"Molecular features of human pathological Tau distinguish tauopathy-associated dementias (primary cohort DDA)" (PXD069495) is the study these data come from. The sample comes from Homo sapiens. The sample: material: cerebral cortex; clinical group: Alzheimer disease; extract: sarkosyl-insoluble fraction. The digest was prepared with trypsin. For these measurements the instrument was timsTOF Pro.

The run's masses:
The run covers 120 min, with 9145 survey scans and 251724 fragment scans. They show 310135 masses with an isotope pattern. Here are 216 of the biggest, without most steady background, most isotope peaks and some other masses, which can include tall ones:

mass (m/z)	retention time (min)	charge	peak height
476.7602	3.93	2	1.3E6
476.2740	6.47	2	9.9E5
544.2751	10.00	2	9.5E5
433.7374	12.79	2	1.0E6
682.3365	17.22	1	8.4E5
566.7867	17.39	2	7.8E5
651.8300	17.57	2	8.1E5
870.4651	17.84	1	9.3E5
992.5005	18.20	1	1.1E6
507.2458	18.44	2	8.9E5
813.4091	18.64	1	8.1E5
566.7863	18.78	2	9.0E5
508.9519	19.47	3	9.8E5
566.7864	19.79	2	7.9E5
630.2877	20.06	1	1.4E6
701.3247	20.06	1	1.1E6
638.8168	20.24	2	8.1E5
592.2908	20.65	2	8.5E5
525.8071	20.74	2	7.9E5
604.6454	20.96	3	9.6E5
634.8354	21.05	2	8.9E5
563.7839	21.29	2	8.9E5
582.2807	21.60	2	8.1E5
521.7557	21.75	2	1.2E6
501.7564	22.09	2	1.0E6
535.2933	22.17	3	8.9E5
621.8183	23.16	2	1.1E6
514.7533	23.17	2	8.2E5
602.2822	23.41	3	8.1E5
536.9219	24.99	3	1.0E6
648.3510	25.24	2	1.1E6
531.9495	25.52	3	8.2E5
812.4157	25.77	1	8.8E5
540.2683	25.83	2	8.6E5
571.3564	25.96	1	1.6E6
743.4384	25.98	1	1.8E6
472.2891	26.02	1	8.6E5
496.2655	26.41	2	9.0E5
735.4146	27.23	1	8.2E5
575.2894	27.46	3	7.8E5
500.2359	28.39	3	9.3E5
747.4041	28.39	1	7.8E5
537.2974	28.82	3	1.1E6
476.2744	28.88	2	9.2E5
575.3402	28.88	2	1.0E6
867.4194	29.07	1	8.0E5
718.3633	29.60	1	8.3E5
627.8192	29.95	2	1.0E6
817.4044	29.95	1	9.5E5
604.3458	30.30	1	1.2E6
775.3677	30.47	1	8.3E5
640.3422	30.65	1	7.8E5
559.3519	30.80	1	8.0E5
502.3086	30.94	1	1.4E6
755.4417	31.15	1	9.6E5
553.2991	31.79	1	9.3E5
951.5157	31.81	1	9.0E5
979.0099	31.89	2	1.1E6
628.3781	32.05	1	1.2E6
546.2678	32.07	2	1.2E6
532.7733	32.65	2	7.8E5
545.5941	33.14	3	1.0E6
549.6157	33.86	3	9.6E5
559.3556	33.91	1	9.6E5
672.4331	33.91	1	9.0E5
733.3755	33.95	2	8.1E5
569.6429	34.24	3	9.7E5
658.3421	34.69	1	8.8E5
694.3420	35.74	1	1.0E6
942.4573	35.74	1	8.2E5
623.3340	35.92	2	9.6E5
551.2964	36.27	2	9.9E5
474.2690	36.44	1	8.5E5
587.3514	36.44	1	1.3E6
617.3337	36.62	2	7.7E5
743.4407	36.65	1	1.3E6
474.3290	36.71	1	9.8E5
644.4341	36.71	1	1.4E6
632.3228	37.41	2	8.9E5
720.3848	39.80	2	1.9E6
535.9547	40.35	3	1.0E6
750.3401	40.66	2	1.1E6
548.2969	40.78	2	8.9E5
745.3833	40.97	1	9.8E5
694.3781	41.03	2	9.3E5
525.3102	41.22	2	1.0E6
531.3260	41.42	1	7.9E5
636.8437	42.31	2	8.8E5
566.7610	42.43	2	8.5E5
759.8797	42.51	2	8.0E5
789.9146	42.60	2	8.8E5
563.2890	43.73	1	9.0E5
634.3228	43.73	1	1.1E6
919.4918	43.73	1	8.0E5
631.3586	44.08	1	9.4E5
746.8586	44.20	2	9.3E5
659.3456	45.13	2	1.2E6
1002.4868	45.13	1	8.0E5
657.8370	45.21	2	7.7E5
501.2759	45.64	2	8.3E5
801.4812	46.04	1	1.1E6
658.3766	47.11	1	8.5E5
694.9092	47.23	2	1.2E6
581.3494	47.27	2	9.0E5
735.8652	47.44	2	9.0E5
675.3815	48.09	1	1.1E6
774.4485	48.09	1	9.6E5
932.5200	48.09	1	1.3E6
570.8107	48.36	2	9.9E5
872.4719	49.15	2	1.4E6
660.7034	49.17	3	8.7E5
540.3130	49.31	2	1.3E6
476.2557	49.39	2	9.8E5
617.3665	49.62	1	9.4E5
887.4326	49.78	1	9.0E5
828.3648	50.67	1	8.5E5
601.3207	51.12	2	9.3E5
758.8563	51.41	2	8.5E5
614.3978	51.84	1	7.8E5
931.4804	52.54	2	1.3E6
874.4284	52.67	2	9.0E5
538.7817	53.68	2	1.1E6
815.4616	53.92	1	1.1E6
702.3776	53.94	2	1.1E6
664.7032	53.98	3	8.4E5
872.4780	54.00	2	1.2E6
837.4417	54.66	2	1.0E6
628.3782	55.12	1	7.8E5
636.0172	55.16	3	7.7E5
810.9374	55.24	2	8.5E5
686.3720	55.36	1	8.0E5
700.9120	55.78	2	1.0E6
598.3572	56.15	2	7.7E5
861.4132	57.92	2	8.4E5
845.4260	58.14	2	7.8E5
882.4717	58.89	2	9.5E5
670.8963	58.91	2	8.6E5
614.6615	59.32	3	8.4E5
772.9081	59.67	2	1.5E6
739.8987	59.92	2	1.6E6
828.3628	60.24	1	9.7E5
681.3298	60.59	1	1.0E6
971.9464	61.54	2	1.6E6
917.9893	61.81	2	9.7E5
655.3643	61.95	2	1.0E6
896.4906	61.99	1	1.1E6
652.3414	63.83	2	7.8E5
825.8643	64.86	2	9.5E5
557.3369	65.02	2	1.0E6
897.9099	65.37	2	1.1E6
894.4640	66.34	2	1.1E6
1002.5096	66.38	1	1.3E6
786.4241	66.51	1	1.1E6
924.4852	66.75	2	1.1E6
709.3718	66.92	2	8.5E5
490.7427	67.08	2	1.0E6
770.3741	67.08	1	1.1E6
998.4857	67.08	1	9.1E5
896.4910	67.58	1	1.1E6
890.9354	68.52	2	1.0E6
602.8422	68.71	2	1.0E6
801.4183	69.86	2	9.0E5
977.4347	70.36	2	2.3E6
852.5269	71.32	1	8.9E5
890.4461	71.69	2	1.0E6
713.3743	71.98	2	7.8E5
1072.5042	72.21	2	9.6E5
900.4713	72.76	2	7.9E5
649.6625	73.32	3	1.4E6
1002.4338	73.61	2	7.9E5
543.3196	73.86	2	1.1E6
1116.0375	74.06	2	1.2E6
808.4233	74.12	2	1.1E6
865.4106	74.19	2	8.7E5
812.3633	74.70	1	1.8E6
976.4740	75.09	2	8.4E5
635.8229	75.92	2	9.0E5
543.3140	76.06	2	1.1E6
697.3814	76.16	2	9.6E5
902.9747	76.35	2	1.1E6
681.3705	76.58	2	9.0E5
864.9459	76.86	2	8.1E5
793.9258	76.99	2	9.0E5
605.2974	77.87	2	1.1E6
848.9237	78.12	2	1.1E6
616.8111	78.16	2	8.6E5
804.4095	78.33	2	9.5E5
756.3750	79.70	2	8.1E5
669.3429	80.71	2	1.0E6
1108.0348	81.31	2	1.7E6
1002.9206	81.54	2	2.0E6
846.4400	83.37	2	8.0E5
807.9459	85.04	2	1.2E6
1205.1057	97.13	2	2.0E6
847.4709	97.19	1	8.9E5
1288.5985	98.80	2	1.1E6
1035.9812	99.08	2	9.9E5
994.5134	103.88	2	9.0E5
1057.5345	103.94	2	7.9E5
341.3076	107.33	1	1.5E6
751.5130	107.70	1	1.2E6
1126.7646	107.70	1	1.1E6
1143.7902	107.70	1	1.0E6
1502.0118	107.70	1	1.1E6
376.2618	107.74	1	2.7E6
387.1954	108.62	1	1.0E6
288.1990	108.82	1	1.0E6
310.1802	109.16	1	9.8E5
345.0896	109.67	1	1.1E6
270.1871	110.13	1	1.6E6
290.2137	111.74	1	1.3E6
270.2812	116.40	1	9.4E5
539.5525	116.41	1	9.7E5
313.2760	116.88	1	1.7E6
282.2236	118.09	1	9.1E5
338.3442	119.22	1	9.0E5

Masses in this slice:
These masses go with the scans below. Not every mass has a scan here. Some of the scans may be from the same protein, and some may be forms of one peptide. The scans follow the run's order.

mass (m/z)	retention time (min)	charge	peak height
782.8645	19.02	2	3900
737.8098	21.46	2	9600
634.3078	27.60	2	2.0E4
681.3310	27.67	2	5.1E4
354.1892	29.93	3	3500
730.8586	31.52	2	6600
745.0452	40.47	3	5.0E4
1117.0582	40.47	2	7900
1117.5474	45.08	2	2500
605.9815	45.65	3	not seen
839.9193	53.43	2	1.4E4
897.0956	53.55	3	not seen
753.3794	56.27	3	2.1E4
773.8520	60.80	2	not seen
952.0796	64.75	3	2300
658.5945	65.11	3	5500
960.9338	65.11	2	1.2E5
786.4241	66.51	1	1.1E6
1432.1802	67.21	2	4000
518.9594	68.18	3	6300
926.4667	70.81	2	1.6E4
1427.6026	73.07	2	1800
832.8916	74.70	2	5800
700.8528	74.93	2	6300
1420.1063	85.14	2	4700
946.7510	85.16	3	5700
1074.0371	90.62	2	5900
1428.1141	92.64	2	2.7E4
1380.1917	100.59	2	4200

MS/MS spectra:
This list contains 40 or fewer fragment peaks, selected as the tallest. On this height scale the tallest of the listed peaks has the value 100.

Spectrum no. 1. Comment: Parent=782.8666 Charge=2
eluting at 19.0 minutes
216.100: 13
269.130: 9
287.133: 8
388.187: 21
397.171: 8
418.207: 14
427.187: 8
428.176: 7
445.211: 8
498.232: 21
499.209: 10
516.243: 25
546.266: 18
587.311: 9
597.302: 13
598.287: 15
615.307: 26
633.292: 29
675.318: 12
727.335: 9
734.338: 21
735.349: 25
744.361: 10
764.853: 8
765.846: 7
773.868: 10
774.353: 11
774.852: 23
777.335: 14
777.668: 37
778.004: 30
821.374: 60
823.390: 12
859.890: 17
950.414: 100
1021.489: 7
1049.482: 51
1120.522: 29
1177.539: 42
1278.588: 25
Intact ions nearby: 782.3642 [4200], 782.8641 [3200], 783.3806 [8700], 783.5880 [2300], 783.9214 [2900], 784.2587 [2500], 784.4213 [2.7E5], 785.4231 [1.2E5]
Peak labels: 418.207 is y4, 546.266 is y5 +Q, 633.292 is y6 +S, 734.338 is y7 +T, 821.374 is y8 +S, 950.414 is y9 +E, 1049.482 is y10 +V, 1120.522 is y11 +A, 1177.539 is y12 +G, 1278.588 is y13 +T, 675.318 is y14++ +A, 216.100 is b2 +TN, 287.133 is b3 +A, 388.187 is b4 +T, 445.211 is b5 +G, 516.243 is b6 +A, 615.307 is b7 +V, 744.361 is b8 +E, 427.187 is b5-H2O, 428.176 is b5-NH3, 498.232 is b6-H2O, 499.209 is b6-NH3, 597.302 is b7-H2O, 598.287 is b7-NH3, 727.335 is b8-NH3, 587.311 is a7, 773.868 is precursor-H2O++, 774.353 is precursor-NH3++
Candidate: TNATGAVESTSQAGDR
Conf.: high
From: Protein kinase C and casein kinase substrate in neurons protein 1 (PACSIN1, Q9BY11)

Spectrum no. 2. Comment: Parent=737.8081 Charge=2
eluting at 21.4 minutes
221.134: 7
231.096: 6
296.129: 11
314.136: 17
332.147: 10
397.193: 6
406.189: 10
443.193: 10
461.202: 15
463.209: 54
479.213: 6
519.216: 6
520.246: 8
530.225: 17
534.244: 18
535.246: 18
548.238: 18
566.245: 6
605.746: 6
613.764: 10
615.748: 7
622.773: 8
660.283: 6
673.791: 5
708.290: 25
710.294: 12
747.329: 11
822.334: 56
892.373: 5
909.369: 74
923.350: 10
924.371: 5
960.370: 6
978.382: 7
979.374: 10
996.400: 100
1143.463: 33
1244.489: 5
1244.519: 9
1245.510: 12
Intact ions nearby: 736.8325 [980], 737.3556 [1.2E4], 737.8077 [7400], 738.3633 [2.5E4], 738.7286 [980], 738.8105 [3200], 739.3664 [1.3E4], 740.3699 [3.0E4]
Peak labels: 406.189 is y3 +C[+71.0371]GR, 463.209 is y4 +G, 534.244 is y5 +A, 708.290 is y6 +C[+71.0371], 822.334 is y7 +N, 909.369 is y8 +S, 996.400 is y9 +S, 1143.463 is y10 +F, 1244.519 is y11 +T, 622.773 is y11++, 231.096 is b2 +ET, 332.147 is b3 +T, 479.213 is b4 +F, 566.245 is b5 +S, 978.382 is y9-H2O, 979.374 is y9-NH3, 613.764 is y11-H2O++, 314.136 is b3-H2O, 461.202 is b4-H2O, 548.238 is b5-H2O, 923.350 is b8-H2O
Candidate: ETTFSSNC[+71.0371]AGC[+71.0371]GR
Conf.: high
From: Actin-binding LIM protein 1 (ABLIM1, O14639)

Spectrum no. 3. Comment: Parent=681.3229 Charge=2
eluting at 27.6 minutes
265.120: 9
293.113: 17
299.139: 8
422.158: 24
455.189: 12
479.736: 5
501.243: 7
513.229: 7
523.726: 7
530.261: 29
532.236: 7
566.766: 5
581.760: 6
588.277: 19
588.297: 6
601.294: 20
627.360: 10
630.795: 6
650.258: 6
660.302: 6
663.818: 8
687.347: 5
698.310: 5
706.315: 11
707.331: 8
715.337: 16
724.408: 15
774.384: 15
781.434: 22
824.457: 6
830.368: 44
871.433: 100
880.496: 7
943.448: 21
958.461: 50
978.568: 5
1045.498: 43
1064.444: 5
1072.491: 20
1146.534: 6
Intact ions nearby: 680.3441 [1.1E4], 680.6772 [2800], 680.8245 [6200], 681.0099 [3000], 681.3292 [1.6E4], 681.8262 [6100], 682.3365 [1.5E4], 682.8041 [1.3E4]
Peak labels: 501.243 is y3 +YYR, 588.277 is y4 +S, 687.347 is y5 +V, 774.384 is y6 +S, 871.433 is y7 +P, 958.461 is y8 +S, 479.736 is y8++, 1045.498 is y9 +S, 1146.534 is y10 +T, 299.139 is b4-H2O
Candidate: AGSTSSPSVSYYR
Conf.: high
From: Phosphoinositide 3-kinase regulatory subunit 4 (PIK3R4, Q99570)

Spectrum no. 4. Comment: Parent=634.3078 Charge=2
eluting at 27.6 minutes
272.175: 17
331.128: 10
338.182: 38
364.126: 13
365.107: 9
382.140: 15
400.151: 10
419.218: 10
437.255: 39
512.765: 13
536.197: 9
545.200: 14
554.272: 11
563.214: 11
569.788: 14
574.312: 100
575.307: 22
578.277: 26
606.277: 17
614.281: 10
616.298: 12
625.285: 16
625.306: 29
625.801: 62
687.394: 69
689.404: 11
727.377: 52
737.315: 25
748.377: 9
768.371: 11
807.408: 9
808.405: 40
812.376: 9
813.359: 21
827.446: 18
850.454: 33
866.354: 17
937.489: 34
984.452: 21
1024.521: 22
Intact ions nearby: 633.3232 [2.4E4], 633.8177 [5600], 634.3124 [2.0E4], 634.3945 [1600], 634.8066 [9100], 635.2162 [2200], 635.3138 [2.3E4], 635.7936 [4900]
Peak labels: 338.182 is y2 +YR, 437.255 is y3 +V, 574.312 is y4 +H, 687.394 is y5 +I, 850.454 is y6 +Y, 937.489 is y7 +S, 1024.521 is y8 +S, 512.765 is y8++, 569.788 is y9++ +N, 331.128 is b3 +ENS, 400.151 is b4-H2O, 563.214 is b5-H2O, 813.359 is b7-H2O, 625.306 is precursor-H2O++, 625.801 is precursor-NH3++
Candidate: ENSSYIHVYR
Conf.: high
From: Protein kinase C and casein kinase substrate in neurons protein 1 (PACSIN1, Q9BY11)

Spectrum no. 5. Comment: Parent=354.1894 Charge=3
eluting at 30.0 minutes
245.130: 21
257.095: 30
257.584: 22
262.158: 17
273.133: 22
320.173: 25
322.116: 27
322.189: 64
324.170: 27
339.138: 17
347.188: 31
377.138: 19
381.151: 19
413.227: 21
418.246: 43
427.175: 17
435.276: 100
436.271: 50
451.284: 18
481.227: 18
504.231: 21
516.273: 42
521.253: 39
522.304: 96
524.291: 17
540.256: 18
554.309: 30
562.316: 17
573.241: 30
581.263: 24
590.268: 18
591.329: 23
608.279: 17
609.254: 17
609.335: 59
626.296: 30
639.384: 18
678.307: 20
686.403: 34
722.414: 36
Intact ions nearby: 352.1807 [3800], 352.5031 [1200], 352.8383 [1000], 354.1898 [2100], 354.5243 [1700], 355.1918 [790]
Peak labels: 322.189 is y2 +FR, 435.276 is y3 +L, 522.304 is y4 +S, 609.335 is y5 +S, 722.414 is y6 +I, 339.138 is b3 +SNH, 626.296 is b6 +ISS, 418.246 is y3-NH3, 591.329 is y5-H2O, 322.116 is b3-NH3, 521.253 is b5-H2O, 608.279 is b6-H2O, 609.254 is b6-NH3
Candidate: SNHISSLFR
Conf.: high
From: Glucose-6-phosphate 1-dehydrogenase (G6PD, P11413)

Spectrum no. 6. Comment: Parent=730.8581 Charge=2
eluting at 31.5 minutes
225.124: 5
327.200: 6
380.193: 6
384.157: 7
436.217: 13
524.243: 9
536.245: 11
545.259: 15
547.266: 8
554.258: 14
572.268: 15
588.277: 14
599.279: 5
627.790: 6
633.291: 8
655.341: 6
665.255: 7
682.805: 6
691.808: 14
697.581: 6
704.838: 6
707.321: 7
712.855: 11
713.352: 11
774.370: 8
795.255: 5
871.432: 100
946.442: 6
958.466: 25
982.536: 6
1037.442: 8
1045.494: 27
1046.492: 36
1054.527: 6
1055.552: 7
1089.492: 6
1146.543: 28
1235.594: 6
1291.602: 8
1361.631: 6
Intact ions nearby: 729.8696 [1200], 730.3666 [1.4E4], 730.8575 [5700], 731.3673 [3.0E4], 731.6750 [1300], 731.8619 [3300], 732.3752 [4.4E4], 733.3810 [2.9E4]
Compared with scan 3, the neutral mass is about 99.07 Da heavier. Recurring here: scan 3's y4, y7, y8, y9 and y10.
Peak labels: 588.277 is y4, 871.432 is y7 +PSV, 436.217 is y7++, 958.466 is y8 +S, 1045.494 is y9 +S, 1146.543 is y10 +T, 1361.631 is y13 +AGS, 774.370 is b9, 572.268 is b7-H2O
Candidate: VAGSTSSPSVSYYR
Conf.: high
From: Phosphoinositide 3-kinase regulatory subunit 4 (PIK3R4, Q99570)

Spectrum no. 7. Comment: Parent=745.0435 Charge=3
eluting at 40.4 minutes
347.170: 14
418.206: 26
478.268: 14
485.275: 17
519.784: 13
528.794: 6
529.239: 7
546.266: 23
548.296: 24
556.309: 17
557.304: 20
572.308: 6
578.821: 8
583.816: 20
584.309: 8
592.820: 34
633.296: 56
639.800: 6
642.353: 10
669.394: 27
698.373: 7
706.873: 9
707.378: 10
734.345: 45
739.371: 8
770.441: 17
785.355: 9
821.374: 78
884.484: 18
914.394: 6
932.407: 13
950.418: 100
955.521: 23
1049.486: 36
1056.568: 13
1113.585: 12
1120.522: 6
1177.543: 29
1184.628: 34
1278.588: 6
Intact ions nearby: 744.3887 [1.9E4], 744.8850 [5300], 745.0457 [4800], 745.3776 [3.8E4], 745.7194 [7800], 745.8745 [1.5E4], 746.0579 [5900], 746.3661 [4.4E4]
Relative to scan 1, this peptide measures about 668.39 Da heavier. Shared peaks include that scan's y6, y7, y8, y9, y10, y11, y12 and y13. Shifted by that mass: scan 1's b2 to 884.484 (b9 here), b3 to 955.521 (b10 here), b4 to 1056.568 (b11 here), b5 to 1113.585 (b12 here), b6 to 1184.628 (b13 here).
Peak labels: 347.170 is y3 +GDR, 418.206 is y4 +A, 546.266 is y5 +Q, 633.296 is y6 +S, 734.345 is y7 +T, 821.374 is y8 +S, 950.418 is y9 +E, 1049.486 is y10 +V, 1120.522 is y11 +A, 1177.543 is y12 +G, 1278.588 is y13 +T, 639.800 is y13++, 485.275 is b5, 556.309 is b6 +A, 669.394 is b7 +L, 770.441 is b8 +T, 884.484 is b9 +N, 955.521 is b10 +A, 478.268 is b10++, 1056.568 is b11 +T, 528.794 is b11++, 1113.585 is b12 +G, 557.304 is b12++, 1184.628 is b13 +A, 592.820 is b13++, 642.353 is b14++ +V, 706.873 is b15++ +E, 529.239 is y5-NH3, 932.407 is y9-H2O, 519.784 is b11-H2O++, 548.296 is b12-H2O++, 583.816 is b13-H2O++, 584.309 is b13-NH3++, 739.371 is precursor-NH3+++, 707.378 is b15++ 13C
Candidate: KAEGVALTNATGAVESTSQAGDR
Conf.: high
From: Protein kinase C and casein kinase substrate in neurons protein 1 (PACSIN1, Q9BY11)

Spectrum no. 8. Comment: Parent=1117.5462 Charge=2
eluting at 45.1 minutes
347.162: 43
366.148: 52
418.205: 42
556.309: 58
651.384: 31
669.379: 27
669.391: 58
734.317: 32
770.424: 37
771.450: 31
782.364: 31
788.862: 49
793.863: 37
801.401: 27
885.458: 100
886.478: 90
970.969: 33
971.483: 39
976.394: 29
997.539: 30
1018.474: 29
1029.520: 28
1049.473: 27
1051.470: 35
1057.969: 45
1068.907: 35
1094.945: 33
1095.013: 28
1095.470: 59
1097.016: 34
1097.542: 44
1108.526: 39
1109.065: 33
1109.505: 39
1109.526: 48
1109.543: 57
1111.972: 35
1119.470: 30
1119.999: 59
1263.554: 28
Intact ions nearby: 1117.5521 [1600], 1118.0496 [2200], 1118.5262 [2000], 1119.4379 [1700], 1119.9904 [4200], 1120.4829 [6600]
Peak labels: 347.162 is y3 +GDR, 418.205 is y4 +A, 1049.473 is y10, 556.309 is b6, 669.391 is b7 +L, 885.458 is b9 +TN[+0.9840], 801.401 is b17++, 651.384 is b7-H2O, 1097.542 is b12-NH3, 1108.526 is precursor-H2O++
Candidate: KAEGVALTN[+0.9840]ATGAVESTSQAGDR
Conf.: very low
From: Protein kinase C and casein kinase substrate in neurons protein 1 (PACSIN1, Q9BY11), if the peptide is right

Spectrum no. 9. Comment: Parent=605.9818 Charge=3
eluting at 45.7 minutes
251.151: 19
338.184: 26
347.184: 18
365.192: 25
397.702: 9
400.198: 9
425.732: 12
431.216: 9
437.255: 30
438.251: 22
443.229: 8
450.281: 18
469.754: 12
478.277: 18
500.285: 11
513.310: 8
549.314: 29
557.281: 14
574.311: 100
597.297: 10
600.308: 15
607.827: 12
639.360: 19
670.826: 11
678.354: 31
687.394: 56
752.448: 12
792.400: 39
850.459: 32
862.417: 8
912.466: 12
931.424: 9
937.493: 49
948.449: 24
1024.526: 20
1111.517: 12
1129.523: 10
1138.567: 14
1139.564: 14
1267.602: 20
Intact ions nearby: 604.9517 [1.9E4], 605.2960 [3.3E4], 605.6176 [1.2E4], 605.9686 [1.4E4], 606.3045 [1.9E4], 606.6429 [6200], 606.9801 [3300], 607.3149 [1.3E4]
Against scan 4, the neutral mass is about 548.32 Da heavier. The peaks in common include that scan's y2, y3, y4, y5, y6, y7 and y8.
Peak labels: 338.184 is y2 +YR, 437.255 is y3 +V, 574.311 is y4 +H, 687.394 is y5 +I, 850.459 is y6 +Y, 425.732 is y6++, 937.493 is y7 +S, 1024.526 is y8 +S, 1138.567 is y9 +N, 1267.602 is y10 +E, 251.151 is b2 +HL, 365.192 is b3 +N, 478.277 is b4 +L, 549.314 is b5 +A, 678.354 is b6 +E, 792.400 is b7 +N, 1129.523 is b10 +SSY, 557.281 is y4-NH3, 347.184 is b3-H2O, 862.417 is b8-NH3, 431.216 is b8-H2O++, 948.449 is b9-H2O, 1111.517 is b10-H2O, 450.281 is a4, 600.308 is precursor-NH3+++, 400.198 is int(HVY), 1139.564 is y9 13C
Candidate: HLNLAENSSYIHVYR
Conf.: high
From: Protein kinase C and casein kinase substrate in neurons protein 1 (PACSIN1, Q9BY11)

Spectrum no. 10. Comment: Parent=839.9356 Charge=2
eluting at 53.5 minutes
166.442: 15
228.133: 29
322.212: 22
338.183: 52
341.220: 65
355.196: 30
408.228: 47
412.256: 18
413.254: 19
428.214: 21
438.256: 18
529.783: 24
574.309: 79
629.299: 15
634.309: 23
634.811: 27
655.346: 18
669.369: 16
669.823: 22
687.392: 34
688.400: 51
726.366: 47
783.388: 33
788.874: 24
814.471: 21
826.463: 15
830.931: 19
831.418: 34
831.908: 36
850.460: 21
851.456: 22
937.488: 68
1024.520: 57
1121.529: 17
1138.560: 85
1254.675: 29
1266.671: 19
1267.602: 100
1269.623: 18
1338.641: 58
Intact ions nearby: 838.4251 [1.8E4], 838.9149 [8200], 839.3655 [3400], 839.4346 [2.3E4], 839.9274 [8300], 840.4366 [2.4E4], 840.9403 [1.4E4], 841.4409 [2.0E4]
Against scan 9, this peptide measures about 137.07 Da lighter. Recurring here: that scan's y2, y4, y5, y6, y7, y8, y9 and y10. Moved by the same mass: that scan's b5 to 412.256 (b4 here), b7 to 655.346 (b6 here).
Peak labels: 338.183 is y2 +YR, 574.309 is y4 +HV, 687.392 is y5 +I, 850.460 is y6 +Y, 937.488 is y7 +S, 1024.520 is y8 +S, 1138.560 is y9 +N, 1267.602 is y10 +E, 634.309 is y10++, 1338.641 is y11 +A, 669.823 is y11++, 726.366 is y12++ +L, 783.388 is y13++ +N, 228.133 is b2 +LN, 341.220 is b3 +L, 412.256 is b4 +A, 655.346 is b6 +EN, 1121.529 is y9-NH3, 830.931 is precursor-H2O++, 831.418 is precursor-NH3++, 428.214 is int(NLAE), 634.811 is y10++ 13C, 851.456 is y6 13C
Candidate: LNLAENSSYIHVYR
Conf.: high
From: Protein kinase C and casein kinase substrate in neurons protein 1 (PACSIN1, Q9BY11)

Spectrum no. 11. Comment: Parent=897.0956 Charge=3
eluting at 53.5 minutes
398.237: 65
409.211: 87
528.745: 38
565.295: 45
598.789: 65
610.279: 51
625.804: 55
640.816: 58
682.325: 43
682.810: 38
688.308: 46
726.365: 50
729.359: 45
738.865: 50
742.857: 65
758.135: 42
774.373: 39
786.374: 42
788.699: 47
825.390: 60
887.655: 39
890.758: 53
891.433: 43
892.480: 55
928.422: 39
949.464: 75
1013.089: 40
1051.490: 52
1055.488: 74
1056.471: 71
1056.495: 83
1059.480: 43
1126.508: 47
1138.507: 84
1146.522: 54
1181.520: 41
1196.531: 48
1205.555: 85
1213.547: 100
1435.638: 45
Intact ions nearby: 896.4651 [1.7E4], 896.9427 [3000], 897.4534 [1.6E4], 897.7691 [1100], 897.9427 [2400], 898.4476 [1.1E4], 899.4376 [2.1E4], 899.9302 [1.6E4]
Peak labels: 409.211 is y3 +FDK, 1055.488 is y8, 1126.508 is y9 +A, 1213.547 is y10 +S, 1059.480 is y18++, 1146.522 is y19++ +C[+71.0371], 398.237 is b4, 774.373 is b7 +C[+71.0371]TT, 1051.490 is b9 +YN, 1138.507 is b10 +S, 682.325 is b12++ +PQ, 738.865 is b13++ +L, 1196.531 is y10-NH3, 1205.555 is b21-H2O++, 1056.495 is y8 13C
Candidate: AKPTC[+71.0371]TTYNSPQLSAQENFQFDK
Conf.: fairly high
From: MTOR-associated protein MEAK7 (MEAK7, Q6P9B6)

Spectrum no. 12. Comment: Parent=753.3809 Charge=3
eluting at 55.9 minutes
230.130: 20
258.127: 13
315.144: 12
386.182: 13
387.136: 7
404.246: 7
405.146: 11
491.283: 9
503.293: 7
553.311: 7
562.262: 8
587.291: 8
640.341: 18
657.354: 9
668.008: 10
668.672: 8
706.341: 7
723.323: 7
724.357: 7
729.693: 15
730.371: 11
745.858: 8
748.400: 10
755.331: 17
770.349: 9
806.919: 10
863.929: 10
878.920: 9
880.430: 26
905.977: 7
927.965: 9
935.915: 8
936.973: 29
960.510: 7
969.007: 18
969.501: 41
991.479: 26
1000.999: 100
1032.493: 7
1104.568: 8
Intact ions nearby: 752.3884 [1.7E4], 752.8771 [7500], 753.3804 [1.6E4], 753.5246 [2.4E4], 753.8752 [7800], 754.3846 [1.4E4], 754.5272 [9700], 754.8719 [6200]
Peak labels: 640.341 is y5, 969.501 is y8 +SEL, 806.919 is y14++, 880.430 is y15++ +M[+15.9949], 936.973 is y16++ +I, 1000.999 is y18++ +GA, 729.693 is y19+++ +W, 258.127 is b2 +AW, 315.144 is b3 +G, 386.182 is b4 +A, 927.965 is y16-H2O++, 969.007 is y18-CH4SO++, 230.130 is a2
Candidate: AWGAIM[+15.9949]TEADKVSELHQEVK
Conf.: fairly high
From: Protein kinase C and casein kinase substrate in neurons protein 1 (PACSIN1, Q9BY11)

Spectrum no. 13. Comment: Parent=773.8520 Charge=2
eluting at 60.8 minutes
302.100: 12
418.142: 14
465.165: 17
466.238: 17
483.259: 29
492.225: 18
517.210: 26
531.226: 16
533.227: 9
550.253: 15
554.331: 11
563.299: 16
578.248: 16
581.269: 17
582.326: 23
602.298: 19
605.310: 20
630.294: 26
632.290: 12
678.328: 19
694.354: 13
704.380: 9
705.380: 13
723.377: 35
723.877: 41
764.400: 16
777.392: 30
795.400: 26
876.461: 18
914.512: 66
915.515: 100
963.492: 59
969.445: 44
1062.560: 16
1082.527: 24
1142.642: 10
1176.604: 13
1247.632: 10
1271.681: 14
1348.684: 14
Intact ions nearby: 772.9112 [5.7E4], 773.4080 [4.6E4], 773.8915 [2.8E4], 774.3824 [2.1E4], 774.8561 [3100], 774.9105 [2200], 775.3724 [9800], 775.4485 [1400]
Peak labels: 466.238 is y3 +YQR, 581.269 is y4 +D, 694.354 is y5 +L, 795.400 is y6 +T, 969.445 is y7 +C[+71.0371], 1082.527 is y8 +L, 302.100 is b3 +N[+0.9840]GE, 465.165 is b4 +Y, 578.248 is b5 +L, 777.392 is y6-H2O, 550.253 is a5
Candidate: N[+0.9840]GEYLC[+71.0371]TLDYQR
Conf.: fairly high
From: Actin-binding LIM protein 1 (ABLIM1, O14639)

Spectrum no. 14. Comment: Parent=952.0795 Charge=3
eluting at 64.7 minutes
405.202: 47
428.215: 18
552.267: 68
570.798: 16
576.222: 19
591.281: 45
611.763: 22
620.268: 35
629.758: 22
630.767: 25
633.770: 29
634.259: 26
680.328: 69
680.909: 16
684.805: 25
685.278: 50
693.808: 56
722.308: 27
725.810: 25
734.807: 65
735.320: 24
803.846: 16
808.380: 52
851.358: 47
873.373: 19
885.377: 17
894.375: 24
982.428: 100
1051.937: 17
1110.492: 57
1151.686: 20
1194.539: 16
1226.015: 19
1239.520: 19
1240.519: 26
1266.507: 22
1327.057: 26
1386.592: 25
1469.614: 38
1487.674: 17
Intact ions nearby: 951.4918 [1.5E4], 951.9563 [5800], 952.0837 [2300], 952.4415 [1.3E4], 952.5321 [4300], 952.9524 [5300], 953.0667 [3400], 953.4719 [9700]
Peak labels: 405.202 is y3 +EEK, 552.267 is y4 +F, 680.328 is y5 +Q, 808.380 is y6 +Q, 982.428 is y7 +C[+71.0371], 1110.492 is y8 +Q, 1239.520 is y9 +E, 620.268 is y9++, 1386.592 is y10 +F, 693.808 is y10++, 428.215 is b4, 591.281 is b5 +Y, 722.308 is b6 +M, 851.358 is b7 +E, 611.763 is y9-NH3++, 684.805 is y10-H2O++, 685.278 is y10-NH3++, 1240.519 is y9 13C
Candidate: TTPQYMENM[+15.9949]EQVFEQC[+71.0371]QQFEEK
Conf.: fairly high
From: Protein kinase C and casein kinase substrate in neurons protein 1 (PACSIN1, Q9BY11)

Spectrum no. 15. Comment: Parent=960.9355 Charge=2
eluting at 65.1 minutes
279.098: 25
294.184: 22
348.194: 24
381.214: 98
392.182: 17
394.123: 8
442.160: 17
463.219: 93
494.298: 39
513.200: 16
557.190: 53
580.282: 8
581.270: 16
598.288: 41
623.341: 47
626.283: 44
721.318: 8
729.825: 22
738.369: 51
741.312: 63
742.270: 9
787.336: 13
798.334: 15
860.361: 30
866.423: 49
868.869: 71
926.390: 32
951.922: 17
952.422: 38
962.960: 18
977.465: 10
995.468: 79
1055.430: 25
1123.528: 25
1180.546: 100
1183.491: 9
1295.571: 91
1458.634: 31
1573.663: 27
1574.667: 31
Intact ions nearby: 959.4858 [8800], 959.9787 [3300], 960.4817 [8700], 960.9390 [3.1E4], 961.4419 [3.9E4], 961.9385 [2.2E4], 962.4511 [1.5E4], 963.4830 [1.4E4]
Peak labels: 294.184 is y2 +FK, 381.214 is y3 +S, 494.298 is y4 +L, 623.341 is y5 +E, 738.369 is y6 +D, 866.423 is y7 +Q, 995.468 is y8 +E, 1123.528 is y9 +Q, 1180.546 is y10 +G, 1295.571 is y11 +D, 1458.634 is y12 +Y, 729.825 is y12++, 1573.663 is y13 +D, 787.336 is y13++, 868.869 is y14++ +Y, 348.194 is b3 +ALY, 463.219 is b4 +D, 626.283 is b5 +Y, 741.312 is b6 +D, 798.334 is b7 +G, 926.390 is b8 +Q, 1055.430 is b9 +E, 1183.491 is b10 +Q, 977.465 is y8-H2O, 721.318 is y12-NH3++, 860.361 is y14-NH3++, 598.288 is a5, 951.922 is precursor-H2O++, 952.422 is precursor-NH3++, 279.098 is int(YD), 392.182 is int(LYD), 394.123 is int(DYD), 442.160 is int(YDY), 557.190 is int(YDYD), 1574.667 is y13 13C
Candidate: ALYDYDGQEQDELSFK
Conf.: high
From: Protein kinase C and casein kinase substrate in neurons protein 1 (PACSIN1, Q9BY11)

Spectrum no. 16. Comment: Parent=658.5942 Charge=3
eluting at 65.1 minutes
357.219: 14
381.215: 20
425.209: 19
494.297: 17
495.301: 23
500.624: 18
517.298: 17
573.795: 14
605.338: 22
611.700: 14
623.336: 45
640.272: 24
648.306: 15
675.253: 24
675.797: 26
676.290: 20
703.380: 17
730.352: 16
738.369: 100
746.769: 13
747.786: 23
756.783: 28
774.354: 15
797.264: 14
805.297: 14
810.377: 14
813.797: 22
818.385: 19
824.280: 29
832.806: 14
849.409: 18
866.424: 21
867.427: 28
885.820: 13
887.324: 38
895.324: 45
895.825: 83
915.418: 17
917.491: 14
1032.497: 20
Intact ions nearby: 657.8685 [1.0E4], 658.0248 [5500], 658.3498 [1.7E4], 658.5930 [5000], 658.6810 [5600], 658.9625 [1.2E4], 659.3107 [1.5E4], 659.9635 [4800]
Peak labels: 381.215 is y3 +SFK, 494.297 is y4 +L, 623.336 is y5 +E, 738.369 is y6 +D, 866.424 is y7 +Q, 813.797 is y13++, 895.324 is y14++ +Y, 605.338 is y5-H2O, 849.409 is y7-NH3, 425.209 is y7-NH3++, 895.825 is y14++ 13C
Candidate: ALYDYDGQEQDELSFK + an iron(III) ion in place of three protons (+52.911 Da) (site open)
Conf.: low
From: Protein kinase C and casein kinase substrate in neurons protein 1 (PACSIN1, Q9BY11), if the peptide is right

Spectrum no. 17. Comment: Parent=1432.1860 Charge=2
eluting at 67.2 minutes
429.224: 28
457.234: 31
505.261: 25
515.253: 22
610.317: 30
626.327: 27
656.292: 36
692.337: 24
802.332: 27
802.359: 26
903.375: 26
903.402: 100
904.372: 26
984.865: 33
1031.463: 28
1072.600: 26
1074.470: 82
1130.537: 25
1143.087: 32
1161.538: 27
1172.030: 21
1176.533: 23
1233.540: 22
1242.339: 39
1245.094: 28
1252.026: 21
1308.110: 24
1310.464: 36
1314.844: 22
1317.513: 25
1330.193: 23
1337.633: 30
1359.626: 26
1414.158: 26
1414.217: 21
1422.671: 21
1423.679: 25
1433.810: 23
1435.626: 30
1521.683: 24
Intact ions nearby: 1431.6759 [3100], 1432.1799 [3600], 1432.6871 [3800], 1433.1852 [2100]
Peak labels: 505.261 is y5, 903.402 is y9, 1074.470 is y11 +GN, 1521.683 is y15, 1245.094 is y24++
Candidate: C[+71.0371]ISEVQANN[+0.9840]VVLGQYVGNPDGEGEATK
Conf.: low
Alternatives: C[+71.0371]ISEVQANNVVLGQYVGNPDGEGEATK picked at isotope +1 (very low); C[+71.0371]ISEVQAN[+0.9840]NVVLGQYVGNPDGEGEATK (very low)
From: Glucose-6-phosphate 1-dehydrogenase (G6PD, P11413)

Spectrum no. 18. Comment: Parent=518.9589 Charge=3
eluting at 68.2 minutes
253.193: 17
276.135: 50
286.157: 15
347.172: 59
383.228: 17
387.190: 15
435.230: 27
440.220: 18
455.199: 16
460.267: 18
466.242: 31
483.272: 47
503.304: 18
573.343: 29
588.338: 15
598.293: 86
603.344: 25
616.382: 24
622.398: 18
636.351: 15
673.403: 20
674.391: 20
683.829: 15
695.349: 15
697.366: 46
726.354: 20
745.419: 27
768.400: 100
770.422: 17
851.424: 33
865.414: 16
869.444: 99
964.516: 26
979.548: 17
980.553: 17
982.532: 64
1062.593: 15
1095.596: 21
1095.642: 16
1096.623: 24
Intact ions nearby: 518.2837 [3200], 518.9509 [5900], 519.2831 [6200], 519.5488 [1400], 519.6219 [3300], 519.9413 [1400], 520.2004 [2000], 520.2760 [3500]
Peak labels: 483.272 is y4, 598.293 is y5 +D, 697.366 is y6 +V, 768.400 is y7 +A, 869.444 is y8 +T, 435.230 is y8++, 982.532 is y9 +L, 1095.596 is y10 +I, 573.343 is b5, 466.242 is y4-NH3, 851.424 is y8-H2O, 964.516 is y9-H2O, 603.344 is y11-H2O++, 276.135 is int(FQ), 347.172 is int(AFQ), 387.190 is int(TAVD)
Candidate: IAFQILTAVDQAHK
Conf.: high
From: Phosphoinositide 3-kinase regulatory subunit 4 (PIK3R4, Q99570)

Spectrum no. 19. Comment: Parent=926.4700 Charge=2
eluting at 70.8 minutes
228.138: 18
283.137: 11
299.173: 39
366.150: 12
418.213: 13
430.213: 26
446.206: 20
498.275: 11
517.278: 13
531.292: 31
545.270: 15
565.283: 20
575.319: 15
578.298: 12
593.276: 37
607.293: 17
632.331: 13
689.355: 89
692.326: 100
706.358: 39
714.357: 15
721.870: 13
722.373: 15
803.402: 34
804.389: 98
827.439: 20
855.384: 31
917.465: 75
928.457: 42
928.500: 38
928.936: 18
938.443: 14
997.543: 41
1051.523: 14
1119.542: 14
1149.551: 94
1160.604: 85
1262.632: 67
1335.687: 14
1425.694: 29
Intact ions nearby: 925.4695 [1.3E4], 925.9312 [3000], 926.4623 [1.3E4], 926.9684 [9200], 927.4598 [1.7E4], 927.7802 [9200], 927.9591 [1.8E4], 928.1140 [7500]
Peak labels: 692.326 is y6, 855.384 is y7 +Y, 714.357 is b7, 827.439 is b8 +L, 997.543 is b10 +GL, 1160.604 is b11 +Y, 721.870 is b14++ +PAN, 803.402 is b15++ +Y, 1425.694 is b14-NH3, 917.465 is precursor-H2O++, 283.137 is int(PAN), 299.173 is int(GQL), 446.206 is int(YPAN), 545.270 is int(PANYV), 722.373 is b14++ 13C
Candidate: GRLDSGQLGLYPANYVE
Conf.: fairly high
From: Protein kinase C and casein kinase substrate in neurons protein 1 (PACSIN1, Q9BY11)

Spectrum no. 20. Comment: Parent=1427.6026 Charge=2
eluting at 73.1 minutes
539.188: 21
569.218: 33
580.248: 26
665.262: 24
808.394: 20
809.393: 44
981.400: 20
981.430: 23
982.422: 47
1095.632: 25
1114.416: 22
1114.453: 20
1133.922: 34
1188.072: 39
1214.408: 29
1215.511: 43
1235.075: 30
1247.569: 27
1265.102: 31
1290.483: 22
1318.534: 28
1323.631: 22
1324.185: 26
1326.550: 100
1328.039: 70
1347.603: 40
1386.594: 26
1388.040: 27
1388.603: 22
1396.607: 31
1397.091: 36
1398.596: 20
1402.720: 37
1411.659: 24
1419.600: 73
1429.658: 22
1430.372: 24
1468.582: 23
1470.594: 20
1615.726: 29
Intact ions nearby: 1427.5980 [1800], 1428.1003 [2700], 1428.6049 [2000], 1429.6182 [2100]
The same neutral mass as scan 14, at another charge, but 8 min later. A modification may sit on another residue here, which would move the fragments between the two sites. Recurring here: that scan's y6, y7 and y10.
Peak labels: 808.394 is y6, 982.422 is y7 +C[+71.0371], 1386.594 is y10 +FEQ, 1326.550 is y20++, 981.400 is b8, 1468.582 is b12
Candidate: TTPQYM[+15.9949]ENMEQVFEQC[+71.0371]QQFEEK
Conf.: low
Alternatives: TTPQYMENM[+15.9949]EQVFEQC[+71.0371]QQFEEK (very low)
From: Protein kinase C and casein kinase substrate in neurons protein 1 (PACSIN1, Q9BY11), if the peptide is right

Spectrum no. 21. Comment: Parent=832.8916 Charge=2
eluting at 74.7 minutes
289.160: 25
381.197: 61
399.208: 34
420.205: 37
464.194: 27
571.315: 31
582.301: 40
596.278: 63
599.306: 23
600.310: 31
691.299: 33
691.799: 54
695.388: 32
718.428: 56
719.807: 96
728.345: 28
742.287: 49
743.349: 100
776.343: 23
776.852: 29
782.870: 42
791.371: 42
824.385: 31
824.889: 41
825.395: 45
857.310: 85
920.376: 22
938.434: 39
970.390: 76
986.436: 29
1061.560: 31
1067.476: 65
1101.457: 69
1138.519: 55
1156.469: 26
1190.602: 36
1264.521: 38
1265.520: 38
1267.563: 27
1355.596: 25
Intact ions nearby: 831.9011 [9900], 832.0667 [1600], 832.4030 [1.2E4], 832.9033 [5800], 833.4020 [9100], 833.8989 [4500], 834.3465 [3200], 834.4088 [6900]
Peak labels: 464.194 is y3 +C[+71.0371]DR, 742.287 is y5 +YD, 857.310 is y6 +D, 970.390 is y7 +L, 1156.469 is y8 +W, 691.299 is y10++ +PQ, 719.807 is y11++ +G, 776.343 is y12++ +L, 695.388 is b6, 824.385 is precursor-NH3++, 691.799 is y10++ 13C, 776.852 is y12++ 13C, 824.889 is precursor-NH3++ 13C, 825.395 is precursor-NH3++ 13C2
Candidate: LLGPQWLDYDC[+71.0371]DR
Conf.: high
From: MTOR-associated protein MEAK7 (MEAK7, Q6P9B6)
Apparently also in the isolation window: TPLSEAEFEEIMNR/2 at m/z 833.39, with 289.160 is y2, 420.205 is y3, 599.306 is b6, 728.345 is b7, 791.371 is y6, 1067.476 is y8, 1138.519 is y9, 1267.563 is y10

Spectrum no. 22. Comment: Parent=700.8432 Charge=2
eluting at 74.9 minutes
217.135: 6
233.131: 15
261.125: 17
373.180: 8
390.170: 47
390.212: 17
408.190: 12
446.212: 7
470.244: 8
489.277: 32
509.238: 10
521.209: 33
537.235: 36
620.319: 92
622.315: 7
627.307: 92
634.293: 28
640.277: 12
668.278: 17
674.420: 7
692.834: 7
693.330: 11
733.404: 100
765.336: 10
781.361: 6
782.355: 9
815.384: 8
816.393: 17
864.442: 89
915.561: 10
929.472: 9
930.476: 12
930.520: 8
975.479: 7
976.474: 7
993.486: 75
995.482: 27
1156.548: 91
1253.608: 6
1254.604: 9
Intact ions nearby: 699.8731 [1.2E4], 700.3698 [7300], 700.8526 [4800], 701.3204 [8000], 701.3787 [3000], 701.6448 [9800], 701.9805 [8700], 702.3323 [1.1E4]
Peak labels: 390.212 is y3 +TNR, 489.277 is y4 +V, 620.319 is y5 +M, 733.404 is y6 +L, 864.442 is y7 +M, 993.486 is y8 +E, 1156.548 is y9 +Y, 1253.608 is y10 +P, 627.307 is y10++, 408.190 is b3 +FPY, 537.235 is b4 +E, 668.278 is b5 +M, 781.361 is b6 +L, 373.180 is y3-NH3, 975.479 is y8-H2O, 976.474 is y8-NH3, 217.135 is a2, 509.238 is a4, 640.277 is a5, 233.131 is int(PY-CO), 261.125 is int(PY), 521.209 is int(PYEM), 634.293 is int(PYEML), 765.336 is int(PYEMLM)
Candidate: FPYEMLMVTNR
Conf.: high
From: Actin-binding LIM protein 1 (ABLIM1, O14639)

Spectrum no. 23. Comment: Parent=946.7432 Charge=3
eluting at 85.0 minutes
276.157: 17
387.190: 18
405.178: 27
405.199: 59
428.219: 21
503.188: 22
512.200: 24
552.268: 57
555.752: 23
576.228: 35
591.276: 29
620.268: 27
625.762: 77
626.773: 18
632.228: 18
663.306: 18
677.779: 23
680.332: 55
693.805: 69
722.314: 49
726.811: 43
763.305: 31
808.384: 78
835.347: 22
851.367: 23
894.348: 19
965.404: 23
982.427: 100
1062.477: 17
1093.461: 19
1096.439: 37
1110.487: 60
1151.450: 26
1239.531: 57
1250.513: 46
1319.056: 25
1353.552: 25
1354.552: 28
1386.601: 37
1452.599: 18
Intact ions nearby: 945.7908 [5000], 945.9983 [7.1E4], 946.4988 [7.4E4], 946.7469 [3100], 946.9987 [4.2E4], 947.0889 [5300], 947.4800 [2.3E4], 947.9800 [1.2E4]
Compared with scan 14, this peptide measures about 16.01 Da lighter. The peaks in common include that scan's y5, y6, y7, y8, y9, y9++, y10 and y10++.
Peak labels: 276.157 is y2 +EK, 405.199 is y3 +E, 552.268 is y4 +F, 680.332 is y5 +Q, 808.384 is y6 +Q, 982.427 is y7 +C[+71.0371], 1110.487 is y8 +Q, 555.752 is y8++, 1239.531 is y9 +E, 620.268 is y9++, 1386.601 is y10 +F, 693.805 is y10++, 428.219 is b4, 591.276 is b5 +Y, 722.314 is b6 +M, 851.367 is b7 +E, 965.404 is b8 +N, 1096.439 is b9 +M, 1353.552 is b11 +EQ, 1452.599 is b12 +V, 387.190 is y3-H2O, 663.306 is y5-NH3, 1093.461 is y8-NH3, 405.178 is int(FEQ), 763.305 is int(PQYMEN), 1354.552 is b11 13C
Candidate: TTPQYMENMEQVFEQC[+71.0371]QQFEEK
Conf.: high
From: Protein kinase C and casein kinase substrate in neurons protein 1 (PACSIN1, Q9BY11)

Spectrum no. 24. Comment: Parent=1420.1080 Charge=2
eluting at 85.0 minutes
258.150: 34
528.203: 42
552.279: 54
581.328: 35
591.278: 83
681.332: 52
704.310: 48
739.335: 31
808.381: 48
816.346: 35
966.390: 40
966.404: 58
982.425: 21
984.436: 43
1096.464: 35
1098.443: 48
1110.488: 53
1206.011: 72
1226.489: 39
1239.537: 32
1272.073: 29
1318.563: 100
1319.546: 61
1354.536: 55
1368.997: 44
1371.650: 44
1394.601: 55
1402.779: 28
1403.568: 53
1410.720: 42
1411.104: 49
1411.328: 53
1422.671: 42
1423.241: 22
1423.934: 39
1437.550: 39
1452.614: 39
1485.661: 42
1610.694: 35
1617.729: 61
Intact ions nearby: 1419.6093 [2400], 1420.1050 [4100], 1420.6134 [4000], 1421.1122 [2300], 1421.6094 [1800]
Peak labels: 808.381 is y6, 982.425 is y7 +C[+71.0371], 1110.488 is y8 +Q, 1239.537 is y9 +E, 1485.661 is y11 +VF, 1206.011 is y18++, 1318.563 is y20++ +PQ, 591.278 is b5, 1096.464 is b9, 1452.614 is b12 +EQV, 258.150 is y2-H2O, 704.310 is b6-H2O, 1411.104 is precursor-NH3++
Candidate: TTPQYMENMEQVFEQC[+71.0371]QQFEEK picked at isotope +1
Conf.: low
Alternatives: TTPQYMEN[+0.9840]MEQVFEQC[+71.0371]QQFEEK (low)
From: Protein kinase C and casein kinase substrate in neurons protein 1 (PACSIN1, Q9BY11)

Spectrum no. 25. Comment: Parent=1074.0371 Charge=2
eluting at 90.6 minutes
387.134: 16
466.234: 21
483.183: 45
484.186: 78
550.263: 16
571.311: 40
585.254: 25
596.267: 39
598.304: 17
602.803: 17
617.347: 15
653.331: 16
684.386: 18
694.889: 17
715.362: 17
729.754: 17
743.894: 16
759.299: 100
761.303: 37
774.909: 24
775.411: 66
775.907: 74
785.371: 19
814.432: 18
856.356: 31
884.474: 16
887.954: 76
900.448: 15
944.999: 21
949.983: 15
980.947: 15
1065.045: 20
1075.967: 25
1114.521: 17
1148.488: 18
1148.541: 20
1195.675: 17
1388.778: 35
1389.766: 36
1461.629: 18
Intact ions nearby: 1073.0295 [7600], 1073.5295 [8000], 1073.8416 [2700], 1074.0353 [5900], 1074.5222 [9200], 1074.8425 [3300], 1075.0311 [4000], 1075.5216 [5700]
Peak labels: 1388.778 is y13, 694.889 is y13++, 887.954 is y16++ +PDC[+71.0371], 585.254 is b6, 759.299 is b7 +C[+71.0371], 856.356 is b8 +P, 1065.045 is precursor-H2O++, 387.134 is int(PDC[+71.0371]), 484.186 is int(PDC[+71.0371]P)
Candidate: N[+0.9840]GSLPDC[+71.0371]PPPEDPAIAQLLK
Conf.: low
From: Phosphoinositide 3-kinase regulatory subunit 4 (PIK3R4, Q99570), if the peptide is right

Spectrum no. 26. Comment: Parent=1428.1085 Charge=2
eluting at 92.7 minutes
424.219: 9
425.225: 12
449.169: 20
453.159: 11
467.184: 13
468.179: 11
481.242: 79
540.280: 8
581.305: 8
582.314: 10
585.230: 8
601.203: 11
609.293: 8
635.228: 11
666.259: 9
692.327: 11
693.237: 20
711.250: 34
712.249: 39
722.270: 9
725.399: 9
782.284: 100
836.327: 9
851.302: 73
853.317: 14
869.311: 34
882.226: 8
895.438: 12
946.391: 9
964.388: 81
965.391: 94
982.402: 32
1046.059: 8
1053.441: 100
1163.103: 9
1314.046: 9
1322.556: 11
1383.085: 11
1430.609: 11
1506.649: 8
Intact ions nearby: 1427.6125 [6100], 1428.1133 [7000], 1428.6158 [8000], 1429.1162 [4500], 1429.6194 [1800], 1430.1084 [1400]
Peak labels: 424.219 is y3 +NYK, 481.242 is y4 +G, 895.438 is y7 +WEV, 468.179 is b4, 712.249 is b6 +DE, 692.327 is y6-NH3, 965.391 is b9-H2O
Candidate: [+43.0058]-SSSYDEASLAPEETTDSFWEVGNYK
Conf.: low
From: Protein kinase C and casein kinase substrate in neurons protein 1 (PACSIN1, Q9BY11), if the peptide is right

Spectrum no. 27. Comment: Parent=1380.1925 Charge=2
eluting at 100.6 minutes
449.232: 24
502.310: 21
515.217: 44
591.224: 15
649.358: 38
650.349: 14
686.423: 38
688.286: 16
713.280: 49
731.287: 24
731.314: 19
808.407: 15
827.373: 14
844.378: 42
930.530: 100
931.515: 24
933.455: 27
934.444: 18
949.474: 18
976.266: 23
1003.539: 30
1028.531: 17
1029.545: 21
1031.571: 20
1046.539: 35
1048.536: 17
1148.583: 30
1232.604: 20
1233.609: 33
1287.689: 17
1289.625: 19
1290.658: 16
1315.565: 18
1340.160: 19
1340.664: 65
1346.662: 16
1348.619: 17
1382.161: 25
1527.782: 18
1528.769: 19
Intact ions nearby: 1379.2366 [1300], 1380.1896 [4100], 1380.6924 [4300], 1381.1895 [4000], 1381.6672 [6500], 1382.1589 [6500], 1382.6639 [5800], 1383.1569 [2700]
Peak labels: 449.232 is y5, 649.358 is y7 +SL, 930.530 is y10 +PAI, 1031.571 is y11 +T, 1527.782 is y15, 933.455 is b8, 1046.539 is b9 +L, 1232.604 is b10 +W, 1289.625 is b11 +G, 1290.658 is y13-NH3, 1028.531 is b9-H2O
Candidate: TSYLPEEILWGYEFTPAISLSASGK
Conf.: fairly high
From: ATP-sensitive inward rectifier potassium channel 10 (KCNJ10, P78508)

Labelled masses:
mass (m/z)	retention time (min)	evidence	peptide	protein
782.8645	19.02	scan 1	TNATGAVESTSQAGDR	PACSIN1
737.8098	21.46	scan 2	ETTFSSNC[+71.0371]AGC[+71.0371]GR	ABLIM1
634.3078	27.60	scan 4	ENSSYIHVYR	PACSIN1
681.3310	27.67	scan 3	AGSTSSPSVSYYR	PIK3R4
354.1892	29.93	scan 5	SNHISSLFR	G6PD
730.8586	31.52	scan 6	VAGSTSSPSVSYYR	PIK3R4
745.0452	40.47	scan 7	KAEGVALTNATGAVESTSQAGDR	PACSIN1
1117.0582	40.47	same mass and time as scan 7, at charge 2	KAEGVALTNATGAVESTSQAGDR	PACSIN1
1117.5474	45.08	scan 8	KAEGVALTN[+0.9840]ATGAVESTSQAGDR (only a guess)	PACSIN1, if the peptide is right
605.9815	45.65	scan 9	HLNLAENSSYIHVYR	PACSIN1
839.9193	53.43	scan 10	LNLAENSSYIHVYR	PACSIN1
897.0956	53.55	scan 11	AKPTC[+71.0371]TTYNSPQLSAQENFQFDK	MEAK7
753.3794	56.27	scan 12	AWGAIM[+15.9949]TEADKVSELHQEVK	PACSIN1
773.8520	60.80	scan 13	N[+0.9840]GEYLC[+71.0371]TLDYQR	ABLIM1
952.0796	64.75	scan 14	TTPQYMENM[+15.9949]EQVFEQC[+71.0371]QQFEEK	PACSIN1
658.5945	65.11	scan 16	ALYDYDGQEQDELSFK, carrying an iron(III) ion in place of three protons (+52.911 Da) at an undetermined site (only a guess)	PACSIN1, if the peptide is right
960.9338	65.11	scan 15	ALYDYDGQEQDELSFK	PACSIN1
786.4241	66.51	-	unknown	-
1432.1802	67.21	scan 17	C[+71.0371]ISEVQANN[+0.9840]VVLGQYVGNPDGEGEATK (modification uncertain)	G6PD
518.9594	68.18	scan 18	IAFQILTAVDQAHK	PIK3R4
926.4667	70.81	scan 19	GRLDSGQLGLYPANYVE	PACSIN1
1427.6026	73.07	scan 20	TTPQYM[+15.9949]ENMEQVFEQC[+71.0371]QQFEEK (uncertain)	PACSIN1, if the peptide is right
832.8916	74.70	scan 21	LLGPQWLDYDC[+71.0371]DR	MEAK7
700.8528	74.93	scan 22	FPYEMLMVTNR	ABLIM1
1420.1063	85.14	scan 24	TTPQYMENMEQVFEQC[+71.0371]QQFEEK picked at isotope +1 (modification uncertain)	PACSIN1
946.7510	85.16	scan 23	TTPQYMENMEQVFEQC[+71.0371]QQFEEK	PACSIN1
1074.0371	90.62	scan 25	N[+0.9840]GSLPDC[+71.0371]PPPEDPAIAQLLK (uncertain)	PIK3R4, if the peptide is right
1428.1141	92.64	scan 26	[+43.0058]-SSSYDEASLAPEETTDSFWEVGNYK (only a guess)	PACSIN1, if the peptide is right
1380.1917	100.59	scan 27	TSYLPEEILWGYEFTPAISLSASGK	KCNJ10

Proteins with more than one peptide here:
- Scans 1, 4, 7, 9, 10, 12, 14, 15, 19, 23 and 24: 9 peptides of Protein kinase C and casein kinase substrate in neurons protein 1 (PACSIN1, Q9BY11). These scans cover residues 83-102, 219-240, 255-269, 322-344, 392-407 and 426-442 of its 444 residues. Scans 8, 16, 20 and 26 may belong here too.
- Scans 2, 13 and 22: 3 peptides of Actin-binding LIM protein 1 (ABLIM1, O14639). These scans cover residues 141-152, 219-231 and 716-726 of its 778 residues.
- Scans 3, 6 and 18: 3 peptides of Phosphoinositide 3-kinase regulatory subunit 4 (PIK3R4, Q99570). These scans cover residues 128-141 and 1279-1292 of its 1358 residues. Scan 25 may belong here too.
- Scans 5 and 17: 2 peptides of Glucose-6-phosphate 1-dehydrogenase (G6PD, P11413). These scans cover residues 184-192 and 294-320 of its 515 residues.
- Scans 11 and 21: 2 peptides of MTOR-associated protein MEAK7 (MEAK7, Q6P9B6). These scans cover residues 181-193 and 383-405 of its 456 residues.